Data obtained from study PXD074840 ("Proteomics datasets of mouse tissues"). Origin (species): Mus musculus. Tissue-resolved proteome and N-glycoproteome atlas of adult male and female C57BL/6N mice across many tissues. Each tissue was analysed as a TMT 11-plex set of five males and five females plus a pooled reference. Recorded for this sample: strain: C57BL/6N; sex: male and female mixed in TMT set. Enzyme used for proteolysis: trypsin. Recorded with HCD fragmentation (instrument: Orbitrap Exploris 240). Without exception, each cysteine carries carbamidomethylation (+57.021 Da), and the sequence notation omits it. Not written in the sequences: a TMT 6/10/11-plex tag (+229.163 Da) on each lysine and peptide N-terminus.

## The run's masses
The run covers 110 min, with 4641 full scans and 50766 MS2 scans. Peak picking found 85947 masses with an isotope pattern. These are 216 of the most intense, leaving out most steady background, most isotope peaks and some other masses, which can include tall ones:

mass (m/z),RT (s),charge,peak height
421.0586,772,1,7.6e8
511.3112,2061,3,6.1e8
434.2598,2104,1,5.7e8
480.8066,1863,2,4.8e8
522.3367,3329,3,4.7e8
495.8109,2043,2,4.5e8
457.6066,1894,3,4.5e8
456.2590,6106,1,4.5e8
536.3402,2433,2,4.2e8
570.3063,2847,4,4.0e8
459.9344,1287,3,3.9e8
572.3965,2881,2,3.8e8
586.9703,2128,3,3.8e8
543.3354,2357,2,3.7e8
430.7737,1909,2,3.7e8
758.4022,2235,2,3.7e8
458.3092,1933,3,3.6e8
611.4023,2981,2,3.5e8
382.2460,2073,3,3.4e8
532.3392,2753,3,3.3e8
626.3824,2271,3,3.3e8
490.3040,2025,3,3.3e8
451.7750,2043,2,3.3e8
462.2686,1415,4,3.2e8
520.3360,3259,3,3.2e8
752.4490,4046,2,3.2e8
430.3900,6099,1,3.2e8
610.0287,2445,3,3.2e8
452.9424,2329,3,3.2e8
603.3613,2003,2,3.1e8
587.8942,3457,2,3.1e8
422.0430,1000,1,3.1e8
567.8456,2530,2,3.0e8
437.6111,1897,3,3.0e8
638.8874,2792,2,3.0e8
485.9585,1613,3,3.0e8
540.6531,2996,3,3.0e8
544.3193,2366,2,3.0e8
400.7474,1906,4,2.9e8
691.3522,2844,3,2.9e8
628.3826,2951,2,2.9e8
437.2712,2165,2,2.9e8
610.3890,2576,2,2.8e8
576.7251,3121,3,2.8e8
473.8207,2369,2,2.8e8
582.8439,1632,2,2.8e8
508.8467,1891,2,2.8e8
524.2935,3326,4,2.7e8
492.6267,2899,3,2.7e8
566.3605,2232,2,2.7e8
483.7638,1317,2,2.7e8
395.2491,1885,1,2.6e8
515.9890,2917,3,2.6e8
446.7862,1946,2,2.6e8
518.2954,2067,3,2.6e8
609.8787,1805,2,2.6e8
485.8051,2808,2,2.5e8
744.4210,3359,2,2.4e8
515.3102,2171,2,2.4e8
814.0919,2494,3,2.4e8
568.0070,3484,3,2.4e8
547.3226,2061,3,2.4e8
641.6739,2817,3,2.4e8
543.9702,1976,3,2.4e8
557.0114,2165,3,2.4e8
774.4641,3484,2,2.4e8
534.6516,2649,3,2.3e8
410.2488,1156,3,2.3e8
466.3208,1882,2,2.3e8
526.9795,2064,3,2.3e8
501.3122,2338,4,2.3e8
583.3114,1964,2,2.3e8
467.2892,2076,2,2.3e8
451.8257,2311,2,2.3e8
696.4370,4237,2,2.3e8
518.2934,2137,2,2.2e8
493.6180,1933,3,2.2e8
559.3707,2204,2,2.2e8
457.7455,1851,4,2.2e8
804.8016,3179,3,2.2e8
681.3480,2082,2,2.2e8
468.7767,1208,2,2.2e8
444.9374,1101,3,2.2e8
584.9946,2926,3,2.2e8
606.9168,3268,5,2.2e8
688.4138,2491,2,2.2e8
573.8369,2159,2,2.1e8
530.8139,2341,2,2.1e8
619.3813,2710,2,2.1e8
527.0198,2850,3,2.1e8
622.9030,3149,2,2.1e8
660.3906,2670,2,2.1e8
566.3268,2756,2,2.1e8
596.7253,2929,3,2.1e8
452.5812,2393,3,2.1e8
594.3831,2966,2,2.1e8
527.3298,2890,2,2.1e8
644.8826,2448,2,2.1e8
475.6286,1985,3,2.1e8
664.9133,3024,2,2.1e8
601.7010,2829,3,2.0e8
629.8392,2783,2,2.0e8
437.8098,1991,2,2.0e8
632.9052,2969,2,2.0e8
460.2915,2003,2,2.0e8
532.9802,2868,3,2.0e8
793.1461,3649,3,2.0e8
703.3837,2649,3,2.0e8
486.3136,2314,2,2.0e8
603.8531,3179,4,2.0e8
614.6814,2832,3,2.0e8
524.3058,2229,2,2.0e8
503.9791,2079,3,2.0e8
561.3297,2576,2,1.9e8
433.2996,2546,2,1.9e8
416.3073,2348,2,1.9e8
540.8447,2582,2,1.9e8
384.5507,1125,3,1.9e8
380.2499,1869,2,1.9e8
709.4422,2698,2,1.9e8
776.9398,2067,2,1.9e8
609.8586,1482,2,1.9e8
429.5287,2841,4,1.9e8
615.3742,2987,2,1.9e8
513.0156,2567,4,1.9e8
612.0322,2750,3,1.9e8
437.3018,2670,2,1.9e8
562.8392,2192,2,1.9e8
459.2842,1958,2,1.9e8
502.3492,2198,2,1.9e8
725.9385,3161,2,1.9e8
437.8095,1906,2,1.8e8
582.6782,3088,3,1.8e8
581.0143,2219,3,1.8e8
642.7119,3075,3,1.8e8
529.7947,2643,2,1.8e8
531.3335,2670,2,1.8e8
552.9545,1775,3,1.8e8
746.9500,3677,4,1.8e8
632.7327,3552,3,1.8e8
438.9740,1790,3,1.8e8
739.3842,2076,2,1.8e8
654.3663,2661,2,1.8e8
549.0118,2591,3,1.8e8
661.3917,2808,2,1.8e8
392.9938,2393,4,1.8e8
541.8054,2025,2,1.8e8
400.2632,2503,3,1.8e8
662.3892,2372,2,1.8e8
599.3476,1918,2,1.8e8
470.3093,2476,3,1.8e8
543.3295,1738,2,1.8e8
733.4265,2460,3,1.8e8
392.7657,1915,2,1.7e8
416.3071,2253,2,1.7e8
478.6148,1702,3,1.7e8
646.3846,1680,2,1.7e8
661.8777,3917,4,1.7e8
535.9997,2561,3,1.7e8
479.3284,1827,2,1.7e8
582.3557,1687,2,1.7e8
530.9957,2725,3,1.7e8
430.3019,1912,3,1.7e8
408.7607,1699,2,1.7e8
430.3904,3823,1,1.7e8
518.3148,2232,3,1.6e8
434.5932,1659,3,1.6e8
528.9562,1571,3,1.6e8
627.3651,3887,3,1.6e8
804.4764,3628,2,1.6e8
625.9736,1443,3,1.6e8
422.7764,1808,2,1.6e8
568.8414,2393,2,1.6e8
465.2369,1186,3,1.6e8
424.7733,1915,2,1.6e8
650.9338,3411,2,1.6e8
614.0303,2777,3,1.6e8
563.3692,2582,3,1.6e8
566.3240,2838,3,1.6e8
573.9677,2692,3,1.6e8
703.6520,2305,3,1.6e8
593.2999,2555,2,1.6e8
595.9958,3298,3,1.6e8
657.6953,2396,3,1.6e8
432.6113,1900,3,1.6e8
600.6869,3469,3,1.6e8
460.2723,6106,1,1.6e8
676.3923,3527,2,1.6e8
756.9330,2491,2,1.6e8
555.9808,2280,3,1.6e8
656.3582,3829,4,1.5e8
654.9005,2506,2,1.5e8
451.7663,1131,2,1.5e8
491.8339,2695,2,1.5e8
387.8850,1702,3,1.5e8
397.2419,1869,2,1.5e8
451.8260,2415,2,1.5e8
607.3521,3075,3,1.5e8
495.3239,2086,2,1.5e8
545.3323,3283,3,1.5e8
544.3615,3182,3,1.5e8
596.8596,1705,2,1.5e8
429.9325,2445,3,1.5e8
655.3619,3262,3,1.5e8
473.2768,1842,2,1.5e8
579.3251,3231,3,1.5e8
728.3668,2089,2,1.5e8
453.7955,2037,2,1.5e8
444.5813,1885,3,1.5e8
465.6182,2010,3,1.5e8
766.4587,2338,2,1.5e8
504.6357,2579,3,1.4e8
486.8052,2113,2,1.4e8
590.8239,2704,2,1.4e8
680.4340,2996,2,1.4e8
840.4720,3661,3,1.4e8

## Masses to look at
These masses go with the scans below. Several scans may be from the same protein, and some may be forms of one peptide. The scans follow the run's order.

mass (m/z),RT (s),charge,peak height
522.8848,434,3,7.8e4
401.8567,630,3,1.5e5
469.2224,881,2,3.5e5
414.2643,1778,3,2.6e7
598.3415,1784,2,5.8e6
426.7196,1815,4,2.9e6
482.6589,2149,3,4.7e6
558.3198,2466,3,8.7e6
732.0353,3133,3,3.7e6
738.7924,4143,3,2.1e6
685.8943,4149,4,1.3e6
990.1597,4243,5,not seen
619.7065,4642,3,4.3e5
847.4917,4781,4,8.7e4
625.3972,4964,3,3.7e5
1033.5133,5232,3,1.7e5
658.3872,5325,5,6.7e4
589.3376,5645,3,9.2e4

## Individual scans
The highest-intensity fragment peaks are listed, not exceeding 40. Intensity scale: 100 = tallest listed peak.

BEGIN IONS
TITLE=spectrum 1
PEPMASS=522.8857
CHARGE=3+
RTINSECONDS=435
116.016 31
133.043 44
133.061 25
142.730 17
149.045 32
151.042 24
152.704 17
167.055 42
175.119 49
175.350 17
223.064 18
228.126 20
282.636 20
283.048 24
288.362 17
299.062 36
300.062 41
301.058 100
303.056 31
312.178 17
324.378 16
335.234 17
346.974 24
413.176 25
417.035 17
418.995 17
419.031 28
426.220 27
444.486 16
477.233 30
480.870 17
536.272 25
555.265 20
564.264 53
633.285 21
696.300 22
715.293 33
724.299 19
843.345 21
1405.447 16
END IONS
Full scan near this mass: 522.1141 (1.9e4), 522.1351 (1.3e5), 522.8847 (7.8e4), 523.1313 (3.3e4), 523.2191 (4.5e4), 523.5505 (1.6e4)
Leading candidate: SCSCQCENHR 0.99
Protein: Integrin beta-8 (Itgb8, Q0VBD0)
Labelled peaks: 133.043 immonium C(cam), 175.119 y(1)+, 312.178 y(2)+, 413.176 y(6)-H2O++, 426.220 y(3)+, 477.233 b(2)+, 536.272 a(3)+, 555.265 y(4)+, 564.264 b(3)+, 696.300 a(4)+, 715.293 y(5)+, 724.299 b(4)+, 843.345 y(6)+

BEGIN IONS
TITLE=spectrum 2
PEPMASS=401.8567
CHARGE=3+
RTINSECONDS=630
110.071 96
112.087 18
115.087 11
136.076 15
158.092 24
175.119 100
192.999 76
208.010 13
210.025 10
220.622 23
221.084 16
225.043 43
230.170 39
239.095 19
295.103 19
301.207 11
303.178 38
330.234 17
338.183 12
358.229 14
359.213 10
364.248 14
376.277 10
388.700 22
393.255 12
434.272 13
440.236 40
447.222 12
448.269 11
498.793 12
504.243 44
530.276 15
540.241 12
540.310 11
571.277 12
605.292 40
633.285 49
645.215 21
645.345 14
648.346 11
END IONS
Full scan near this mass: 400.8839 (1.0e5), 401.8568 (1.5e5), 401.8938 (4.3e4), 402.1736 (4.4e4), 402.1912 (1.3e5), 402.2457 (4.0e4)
Leading candidate: CGGEMHQR 0.99
Protein: Prominin-1 (Prom1, O54990)
Labelled peaks: 110.071 immonium H, 112.087 immonium R-NH3, 158.092 y(1)-NH3+, 175.119 y(1)+, 220.622 y(3)++, 230.170 whole tag, 303.178 y(2)+, 440.236 y(3)+, 447.222 b(2)+, 504.243 b(3)+, 571.277 y(4)+, 605.292 a(4)+, 633.285 b(4)+

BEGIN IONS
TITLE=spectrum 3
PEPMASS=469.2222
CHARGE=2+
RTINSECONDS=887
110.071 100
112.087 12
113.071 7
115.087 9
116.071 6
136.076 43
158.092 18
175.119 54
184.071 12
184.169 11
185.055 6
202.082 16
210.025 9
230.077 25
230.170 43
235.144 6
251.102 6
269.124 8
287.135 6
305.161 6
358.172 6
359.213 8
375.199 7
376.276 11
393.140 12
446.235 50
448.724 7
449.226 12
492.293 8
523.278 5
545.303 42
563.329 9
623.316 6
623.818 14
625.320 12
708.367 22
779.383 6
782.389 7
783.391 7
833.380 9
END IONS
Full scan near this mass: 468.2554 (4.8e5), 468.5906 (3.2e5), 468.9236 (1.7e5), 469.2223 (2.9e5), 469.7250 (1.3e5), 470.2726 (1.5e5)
Leading candidate: none found

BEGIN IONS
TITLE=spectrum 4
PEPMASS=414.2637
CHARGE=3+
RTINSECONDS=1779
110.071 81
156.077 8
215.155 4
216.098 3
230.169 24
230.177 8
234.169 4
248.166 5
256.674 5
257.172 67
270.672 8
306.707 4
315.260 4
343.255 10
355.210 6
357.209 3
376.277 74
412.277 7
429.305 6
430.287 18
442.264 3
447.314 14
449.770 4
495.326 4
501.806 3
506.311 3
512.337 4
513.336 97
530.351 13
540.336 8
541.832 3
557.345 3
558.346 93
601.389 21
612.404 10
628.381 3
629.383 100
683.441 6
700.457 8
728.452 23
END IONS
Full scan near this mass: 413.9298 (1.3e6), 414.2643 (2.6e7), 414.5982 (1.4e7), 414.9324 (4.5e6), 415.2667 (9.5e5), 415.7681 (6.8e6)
Leading candidate: LSQAVHK 0.99
Protein: Alpha-1-antitrypsin 1-1 (Serpina1a, P07758) (or a close relative)
Labelled peaks: 110.071 immonium H, 216.098 SQ internal, 230.169 whole tag, 257.172 y(2)++, 306.707 y(3)++, 315.260 a(1)+, 343.255 b(1)+, 376.277 y(1)+, 412.277 b(2)-H2O+, 430.287 b(2)+, 449.770 y(6)++, 495.326 y(2)-H2O+, 513.336 y(2)+, 530.351 a(3)+, 540.336 b(3)-H2O+, 558.346 b(3)+, 601.389 a(4)+, 612.404 y(3)+, 629.383 b(4)+, 683.441 y(4)+, 700.457 a(5)+, 728.452 b(5)+

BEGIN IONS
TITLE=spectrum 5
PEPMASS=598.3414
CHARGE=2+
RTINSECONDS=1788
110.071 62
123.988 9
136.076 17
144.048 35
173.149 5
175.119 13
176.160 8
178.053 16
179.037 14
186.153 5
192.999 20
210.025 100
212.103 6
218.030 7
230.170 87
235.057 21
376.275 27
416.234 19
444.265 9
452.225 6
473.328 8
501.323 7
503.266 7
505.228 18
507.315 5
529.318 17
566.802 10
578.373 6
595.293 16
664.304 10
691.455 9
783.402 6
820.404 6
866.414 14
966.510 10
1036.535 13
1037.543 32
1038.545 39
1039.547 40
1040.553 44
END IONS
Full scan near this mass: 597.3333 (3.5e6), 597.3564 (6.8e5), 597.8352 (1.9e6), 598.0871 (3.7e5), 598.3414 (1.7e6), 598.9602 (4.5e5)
Leading candidate: SADSMVK 0.85
Protein: Zinc finger protein 638 (Znf638, Q61464)
Labelled peaks: 230.170 whole tag, 376.275 y(1)+, 503.266 b(3)+, 820.404 b(6)+

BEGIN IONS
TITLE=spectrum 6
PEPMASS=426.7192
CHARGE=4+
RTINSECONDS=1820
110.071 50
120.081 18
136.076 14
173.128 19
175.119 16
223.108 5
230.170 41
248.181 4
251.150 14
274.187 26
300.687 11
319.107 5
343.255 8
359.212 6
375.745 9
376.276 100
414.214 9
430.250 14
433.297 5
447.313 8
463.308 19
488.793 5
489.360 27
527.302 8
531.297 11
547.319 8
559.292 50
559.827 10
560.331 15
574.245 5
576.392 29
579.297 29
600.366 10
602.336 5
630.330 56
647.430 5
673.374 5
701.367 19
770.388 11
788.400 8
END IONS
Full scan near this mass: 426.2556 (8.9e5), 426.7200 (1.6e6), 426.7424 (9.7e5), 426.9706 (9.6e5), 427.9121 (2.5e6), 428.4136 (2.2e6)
Leading candidate: no confident match

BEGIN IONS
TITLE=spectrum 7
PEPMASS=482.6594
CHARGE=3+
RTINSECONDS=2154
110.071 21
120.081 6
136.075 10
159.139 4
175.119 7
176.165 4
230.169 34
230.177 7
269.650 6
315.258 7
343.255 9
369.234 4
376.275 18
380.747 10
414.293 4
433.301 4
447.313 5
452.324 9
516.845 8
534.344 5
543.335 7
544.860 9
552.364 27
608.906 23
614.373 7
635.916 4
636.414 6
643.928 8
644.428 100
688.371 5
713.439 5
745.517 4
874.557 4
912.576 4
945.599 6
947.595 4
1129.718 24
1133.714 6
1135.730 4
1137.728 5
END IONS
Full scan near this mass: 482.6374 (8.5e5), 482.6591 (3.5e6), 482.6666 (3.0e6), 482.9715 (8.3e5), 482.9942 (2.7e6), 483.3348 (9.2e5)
Leading candidate: IAEAVKK 0.99
Protein: Alpha-1-antitrypsin 1-1 (Serpina1a, P07758) (or a close relative)
Labelled peaks: 230.169 whole tag, 315.258 a(1)+, 343.255 b(1)+, 376.275 y(1)+, 414.293 b(2)+, 452.324 y(4)++, 516.845 y(5)++, 543.335 b(3)+, 552.364 y(6)++, 614.373 b(4)+, 713.439 b(5)+

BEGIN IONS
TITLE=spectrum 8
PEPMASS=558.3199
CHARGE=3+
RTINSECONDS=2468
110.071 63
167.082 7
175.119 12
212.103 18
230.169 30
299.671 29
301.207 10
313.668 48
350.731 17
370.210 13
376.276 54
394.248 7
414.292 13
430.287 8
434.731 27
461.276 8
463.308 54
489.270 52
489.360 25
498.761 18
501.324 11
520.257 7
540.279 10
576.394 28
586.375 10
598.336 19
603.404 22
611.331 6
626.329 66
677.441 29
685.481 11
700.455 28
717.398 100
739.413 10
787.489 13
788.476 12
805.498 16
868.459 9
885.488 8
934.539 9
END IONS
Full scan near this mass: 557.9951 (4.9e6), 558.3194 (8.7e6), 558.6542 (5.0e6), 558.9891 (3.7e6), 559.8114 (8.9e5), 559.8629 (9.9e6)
Leading candidate: MQHLEQTLSK 0.99
Protein: Alpha-1-antitrypsin 1-1 (Serpina1a, P07758) (or a close relative)
Labelled peaks: 110.071 immonium H, 230.169 whole tag, 313.668 b(3)++, 370.210 b(4)++, 376.276 y(1)+, 394.248 y(5)-H2O++, 434.731 b(5)++, 461.276 a(2)+, 463.308 y(2)+, 489.270 b(2)+, 498.761 b(6)++, 540.279 b(7)-H2O++, 576.394 y(3)+, 598.336 a(3)+, 626.329 b(3)+, 677.441 y(4)+, 739.413 b(4)+, 787.489 y(5)-H2O+, 788.476 y(5)-NH3+, 805.498 y(5)+, 868.459 b(5)+, 934.539 y(6)+

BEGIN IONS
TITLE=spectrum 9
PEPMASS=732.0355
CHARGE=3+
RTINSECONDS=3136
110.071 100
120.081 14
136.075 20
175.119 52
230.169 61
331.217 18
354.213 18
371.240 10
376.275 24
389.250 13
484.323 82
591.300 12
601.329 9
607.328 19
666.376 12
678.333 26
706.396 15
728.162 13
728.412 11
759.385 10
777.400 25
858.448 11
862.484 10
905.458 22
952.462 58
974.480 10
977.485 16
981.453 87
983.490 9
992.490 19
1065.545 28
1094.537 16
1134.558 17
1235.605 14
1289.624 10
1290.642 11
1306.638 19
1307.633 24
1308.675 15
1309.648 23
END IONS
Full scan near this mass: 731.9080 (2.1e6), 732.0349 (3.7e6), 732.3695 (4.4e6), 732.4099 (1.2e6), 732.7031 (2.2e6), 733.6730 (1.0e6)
Leading candidate: MTESVQSHIGSLNWGYR 0.98
Protein: Thioredoxin reductase 1, cytoplasmic (Txnrd1, Q9JMH6)
Labelled peaks: 110.071 immonium H, 136.075 immonium Y, 175.119 y(1)+, 230.169 whole tag, 591.300 b(3)+, 678.333 b(4)+, 759.385 b(5)-H2O+, 777.400 b(5)+, 905.458 b(6)+, 952.462 y(8)+, 974.480 b(7)-H2O+, 992.490 b(7)+, 1065.545 y(9)+, 1289.624 y(11)+

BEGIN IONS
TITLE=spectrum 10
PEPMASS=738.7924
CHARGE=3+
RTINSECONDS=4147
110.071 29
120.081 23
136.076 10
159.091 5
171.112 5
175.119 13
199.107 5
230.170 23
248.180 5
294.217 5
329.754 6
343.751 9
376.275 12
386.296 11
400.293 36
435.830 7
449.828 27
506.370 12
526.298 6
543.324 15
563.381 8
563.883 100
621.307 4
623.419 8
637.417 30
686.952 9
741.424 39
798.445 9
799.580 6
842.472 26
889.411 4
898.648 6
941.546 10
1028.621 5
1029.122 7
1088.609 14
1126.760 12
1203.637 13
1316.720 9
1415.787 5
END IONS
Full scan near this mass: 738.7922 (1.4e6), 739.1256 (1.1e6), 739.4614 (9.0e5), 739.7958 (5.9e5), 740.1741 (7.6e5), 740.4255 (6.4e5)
Leading candidate: KVLVLDFVTPTPLGTR 0.99
Protein: Thioredoxin reductase 1, cytoplasmic (Txnrd1, Q9JMH6)
Labelled peaks: 120.081 immonium F, 171.112 LG internal, 175.119 y(1)+, 199.107 TP internal, 230.170 whole tag, 294.217 b(1)++, 343.751 b(2)++, 400.293 b(3)++, 449.828 b(4)++, 506.370 b(5)++, 526.298 y(5)-NH3+, 543.324 y(5)+, 563.883 b(6)++, 637.417 b(7)++, 686.952 b(8)++, 741.424 y(7)+, 799.580 b(3)+, 842.472 y(8)+, 898.648 b(4)+, 941.546 y(9)+, 1088.609 y(10)+, 1126.760 b(6)+, 1203.637 y(11)+, 1316.720 y(12)+, 1415.787 y(13)+

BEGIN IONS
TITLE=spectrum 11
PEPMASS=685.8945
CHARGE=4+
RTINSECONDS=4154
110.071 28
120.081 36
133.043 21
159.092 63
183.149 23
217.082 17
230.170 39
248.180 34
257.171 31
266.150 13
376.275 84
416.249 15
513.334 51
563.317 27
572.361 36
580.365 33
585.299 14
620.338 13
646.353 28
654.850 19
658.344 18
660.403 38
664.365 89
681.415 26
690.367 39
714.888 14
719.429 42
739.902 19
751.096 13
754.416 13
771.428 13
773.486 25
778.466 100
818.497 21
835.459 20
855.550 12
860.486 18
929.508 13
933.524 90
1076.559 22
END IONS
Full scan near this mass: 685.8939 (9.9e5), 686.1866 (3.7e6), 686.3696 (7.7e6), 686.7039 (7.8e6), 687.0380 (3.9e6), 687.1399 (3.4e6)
Leading candidate: VVGFHVLGPNAGEVTQGFAAALK 0.60
Protein: Thioredoxin reductase 1, cytoplasmic (Txnrd1, Q9JMH6), if the peptide is right
Labelled peaks: 110.071 immonium H, 120.081 immonium F, 230.170 whole tag, 376.275 y(1)+
Probable co-eluting peptide: TIQFVDWCPTGFK, 3+, precursor 686.37. Ions: 572.361 b(3)+, 580.365 y(3)+, 681.415 y(4)+, 719.429 b(4)+, 778.466 y(5)+, 818.497 b(5)+, 933.524 b(6)+

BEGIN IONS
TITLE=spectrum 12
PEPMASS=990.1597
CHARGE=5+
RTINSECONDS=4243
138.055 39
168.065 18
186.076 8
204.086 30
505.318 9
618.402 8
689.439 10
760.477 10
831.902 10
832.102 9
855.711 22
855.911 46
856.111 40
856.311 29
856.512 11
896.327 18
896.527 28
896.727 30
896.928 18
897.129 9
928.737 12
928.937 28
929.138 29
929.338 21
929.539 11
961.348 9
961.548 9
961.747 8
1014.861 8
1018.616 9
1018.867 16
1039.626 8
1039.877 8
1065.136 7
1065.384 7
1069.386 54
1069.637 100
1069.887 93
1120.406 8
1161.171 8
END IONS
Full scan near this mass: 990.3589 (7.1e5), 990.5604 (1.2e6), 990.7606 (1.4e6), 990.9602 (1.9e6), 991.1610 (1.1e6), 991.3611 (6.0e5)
Leading candidate: no confident match

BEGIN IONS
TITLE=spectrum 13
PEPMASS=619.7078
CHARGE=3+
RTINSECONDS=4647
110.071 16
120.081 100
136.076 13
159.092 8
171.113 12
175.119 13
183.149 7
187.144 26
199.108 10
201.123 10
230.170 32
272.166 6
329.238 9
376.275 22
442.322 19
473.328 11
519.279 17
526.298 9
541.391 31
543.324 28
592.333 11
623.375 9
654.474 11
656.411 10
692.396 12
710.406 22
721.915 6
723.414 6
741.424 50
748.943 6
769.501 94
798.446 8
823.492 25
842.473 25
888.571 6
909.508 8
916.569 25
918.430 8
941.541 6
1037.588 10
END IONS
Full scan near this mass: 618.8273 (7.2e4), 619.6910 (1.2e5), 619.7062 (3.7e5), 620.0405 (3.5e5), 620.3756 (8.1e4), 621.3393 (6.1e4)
Compared with scan 10, this peptide measures about 357.25 Da lighter. Recurring here: scan 10's y(1)+, y(5)+, y(7)+, y(8)+ and y(9)+. Moved by the same mass: that scan's b(3)+ to 442.322 (b(2)+ here), b(4)+ to 541.391 (b(3)+ here), b(6)+ to 769.501 (b(5)+ here).
Leading candidate: VLVLDFVTPTPLGTR 0.99
Protein: Thioredoxin reductase 1, cytoplasmic (Txnrd1, Q9JMH6)
Labelled peaks: 120.081 immonium F, 171.113 LG internal, 175.119 y(1)+, 199.108 TP internal, 201.123 VT internal, 230.170 whole tag, 272.166 y(5)++, 329.238 b(1)+, 442.322 b(2)+, 526.298 y(5)-NH3+, 541.391 b(3)+, 543.324 y(5)+, 654.474 b(4)+, 723.414 y(7)-H2O+, 741.424 y(7)+, 769.501 b(5)+, 842.473 y(8)+, 888.571 a(6)+, 916.569 b(6)+, 941.541 y(9)+

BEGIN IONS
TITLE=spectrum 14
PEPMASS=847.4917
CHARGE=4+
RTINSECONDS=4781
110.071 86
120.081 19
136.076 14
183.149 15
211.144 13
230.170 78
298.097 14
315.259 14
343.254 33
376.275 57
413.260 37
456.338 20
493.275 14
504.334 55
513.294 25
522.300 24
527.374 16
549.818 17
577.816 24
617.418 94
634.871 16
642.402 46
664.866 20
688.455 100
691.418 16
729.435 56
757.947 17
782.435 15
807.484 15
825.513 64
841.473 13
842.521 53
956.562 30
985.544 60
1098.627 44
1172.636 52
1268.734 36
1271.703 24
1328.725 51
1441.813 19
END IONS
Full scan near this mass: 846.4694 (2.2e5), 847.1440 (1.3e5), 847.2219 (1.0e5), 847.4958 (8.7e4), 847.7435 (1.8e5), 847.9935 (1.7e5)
Leading candidate: APVVGILVLDGHNVPLPEPLEVAHDLSK 0.60
Protein: LLGL scribble cell polarity complex component 2 (Llgl2, Q3TJ91), if the peptide is right
Labelled peaks: 110.071 immonium H, 230.170 whole tag, 376.275 y(1)+, 691.418 y(4)+, 757.947 b(13)++, 782.435 y(12)++, 807.484 b(14)++, 985.544 y(16)-NH3++

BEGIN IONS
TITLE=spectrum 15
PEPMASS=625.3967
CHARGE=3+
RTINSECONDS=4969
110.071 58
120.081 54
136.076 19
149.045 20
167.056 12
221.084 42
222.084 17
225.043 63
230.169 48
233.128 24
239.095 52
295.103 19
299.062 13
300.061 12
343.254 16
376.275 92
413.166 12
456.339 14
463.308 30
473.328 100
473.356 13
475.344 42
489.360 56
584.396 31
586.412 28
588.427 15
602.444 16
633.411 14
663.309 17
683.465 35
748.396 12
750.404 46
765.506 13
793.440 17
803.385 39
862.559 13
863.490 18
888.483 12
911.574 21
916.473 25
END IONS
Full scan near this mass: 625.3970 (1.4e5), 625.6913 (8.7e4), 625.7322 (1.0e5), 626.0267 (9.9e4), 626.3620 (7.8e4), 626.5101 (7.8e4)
Leading candidate: LLQVLDTPYLLK 0.99
Protein: Prominin-1 (Prom1, O54990)
Labelled peaks: 136.076 immonium Y, 230.169 whole tag, 343.254 b(1)+, 376.275 y(1)+, 456.339 b(2)+, 489.360 y(2)+, 584.396 b(3)+, 602.444 y(3)+, 683.465 b(4)+, 765.506 y(4)+, 862.559 y(5)+, 911.574 b(6)+

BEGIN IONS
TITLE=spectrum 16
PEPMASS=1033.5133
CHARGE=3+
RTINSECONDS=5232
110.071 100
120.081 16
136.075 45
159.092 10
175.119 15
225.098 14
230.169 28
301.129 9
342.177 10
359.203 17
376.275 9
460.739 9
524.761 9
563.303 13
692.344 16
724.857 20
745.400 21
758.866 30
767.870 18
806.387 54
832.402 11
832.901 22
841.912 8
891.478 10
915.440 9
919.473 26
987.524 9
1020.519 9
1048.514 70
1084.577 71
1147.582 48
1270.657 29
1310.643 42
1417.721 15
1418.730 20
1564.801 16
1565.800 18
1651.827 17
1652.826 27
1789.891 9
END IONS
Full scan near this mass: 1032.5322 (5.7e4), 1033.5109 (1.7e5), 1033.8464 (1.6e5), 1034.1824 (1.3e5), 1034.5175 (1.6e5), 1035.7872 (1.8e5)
Leading candidate: FGEENIEVYHSFFWPLEWTVPSR 0.99
Protein: Thioredoxin reductase 1, cytoplasmic (Txnrd1, Q9JMH6)
Labelled peaks: 110.071 immonium H, 120.081 immonium F, 136.075 immonium Y, 159.092 immonium W, 175.119 y(1)+, 225.098 HS internal, 230.169 whole tag, 301.129 YH internal, 342.177 y(3)-NH3+, 359.203 y(3)+, 563.303 b(3)+, 692.344 b(4)+, 745.400 y(6)+, 758.866 b(11)-H2O++, 767.870 b(11)++, 806.387 b(5)+, 832.402 b(12)-H2O++, 891.478 a(6)+, 919.473 b(6)+, 987.524 y(8)+, 1020.519 a(7)+, 1048.514 b(7)+, 1084.577 y(9)+, 1147.582 b(8)+, 1270.657 y(10)+, 1310.643 b(9)+, 1417.721 y(11)+, 1418.730 y(11)+ 13C, 1564.801 y(12)+, 1565.800 y(12)+ 13C, 1651.827 y(13)+, 1652.826 y(13)+ 13C

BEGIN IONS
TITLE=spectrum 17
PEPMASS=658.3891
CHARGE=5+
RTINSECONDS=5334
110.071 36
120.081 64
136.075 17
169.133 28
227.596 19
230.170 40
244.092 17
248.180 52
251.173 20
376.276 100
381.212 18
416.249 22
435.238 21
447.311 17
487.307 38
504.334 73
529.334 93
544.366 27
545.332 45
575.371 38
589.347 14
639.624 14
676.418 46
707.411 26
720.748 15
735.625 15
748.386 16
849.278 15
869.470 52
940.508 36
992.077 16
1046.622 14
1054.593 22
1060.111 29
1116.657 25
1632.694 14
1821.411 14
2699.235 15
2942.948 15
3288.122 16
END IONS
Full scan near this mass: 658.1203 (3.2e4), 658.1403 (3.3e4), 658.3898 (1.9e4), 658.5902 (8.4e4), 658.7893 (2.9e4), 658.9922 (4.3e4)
Leading candidate: no confident match

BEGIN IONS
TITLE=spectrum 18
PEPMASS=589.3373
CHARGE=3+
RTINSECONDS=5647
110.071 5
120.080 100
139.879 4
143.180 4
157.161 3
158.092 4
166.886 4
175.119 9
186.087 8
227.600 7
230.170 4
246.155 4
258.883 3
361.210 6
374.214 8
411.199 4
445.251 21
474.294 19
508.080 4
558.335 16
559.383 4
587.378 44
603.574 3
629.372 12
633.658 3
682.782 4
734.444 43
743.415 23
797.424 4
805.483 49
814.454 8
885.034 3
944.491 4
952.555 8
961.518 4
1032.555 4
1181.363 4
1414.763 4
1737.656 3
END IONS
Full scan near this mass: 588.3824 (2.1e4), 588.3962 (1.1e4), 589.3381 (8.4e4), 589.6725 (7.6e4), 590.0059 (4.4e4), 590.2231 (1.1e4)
Leading candidate: MLLFAFANALAQAR 0.99
Protein: Large ribosomal subunit protein mL37 (Mrpl37, Q921S7)
Labelled peaks: 120.080 immonium F, 158.092 y(1)-NH3+, 175.119 y(1)+, 186.087 AN internal, 230.170 whole tag, 246.155 y(2)+, 361.210 b(1)+, 374.214 y(3)+, 445.251 y(4)+, 474.294 b(2)+, 558.335 y(5)+, 559.383 a(3)+, 587.378 b(3)+, 629.372 y(6)+, 734.444 b(4)+, 743.415 y(7)+, 797.424 y(8)-NH3+, 805.483 b(5)+, 814.454 y(8)+, 944.491 y(9)-NH3+, 952.555 b(6)+, 961.518 y(9)+, 1032.555 y(10)+

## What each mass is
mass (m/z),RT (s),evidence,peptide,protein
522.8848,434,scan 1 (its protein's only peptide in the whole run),SCSCQCENHR,Itgb8 (rests on one peptide)
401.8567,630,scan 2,CGGEMHQR,Prom1
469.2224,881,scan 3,unassigned,-
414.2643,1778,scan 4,LSQAVHK,Serpina1a (or a close relative)
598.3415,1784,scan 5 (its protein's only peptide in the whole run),SADSMVK,Znf638 (rests on one peptide)
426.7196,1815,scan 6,unassigned,-
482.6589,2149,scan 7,IAEAVKK,Serpina1a (or a close relative)
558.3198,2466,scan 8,MQHLEQTLSK,Serpina1a (or a close relative)
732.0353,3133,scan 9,MTESVQSHIGSLNWGYR,Txnrd1
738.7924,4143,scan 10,KVLVLDFVTPTPLGTR,Txnrd1
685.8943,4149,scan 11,VVGFHVLGPNAGEVTQGFAAALK (uncertain),"Txnrd1, if the peptide is right"
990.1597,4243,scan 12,unassigned,-
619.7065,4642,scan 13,VLVLDFVTPTPLGTR,Txnrd1
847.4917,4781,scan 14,APVVGILVLDGHNVPLPEPLEVAHDLSK (uncertain),"Llgl2, if the peptide is right"
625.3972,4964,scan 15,LLQVLDTPYLLK,Prom1
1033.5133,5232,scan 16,FGEENIEVYHSFFWPLEWTVPSR,Txnrd1
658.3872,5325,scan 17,unassigned,-
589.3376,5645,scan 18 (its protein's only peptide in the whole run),MLLFAFANALAQAR,Mrpl37 (rests on one peptide)

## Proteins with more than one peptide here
- Scans 2 and 15: 2 peptides of Prominin-1 (Prom1, O54990). These scans cover residues 140-147 and 525-536 of its 867 residues.
- Scans 4, 7 and 8: 3 peptides of Alpha-1-antitrypsin 1-1 (Serpina1a, P07758). These scans cover residues 187-193, 278-287 and 348-354 of its 413 residues. Each could also come from a close relative.
- Scans 9, 10, 13 and 16: 4 peptides of Thioredoxin reductase 1, cytoplasmic (Txnrd1, Q9JMH6). These scans cover residues 151-166, 215-231 and 508-530 of its 613 residues. Scan 11 may belong here too.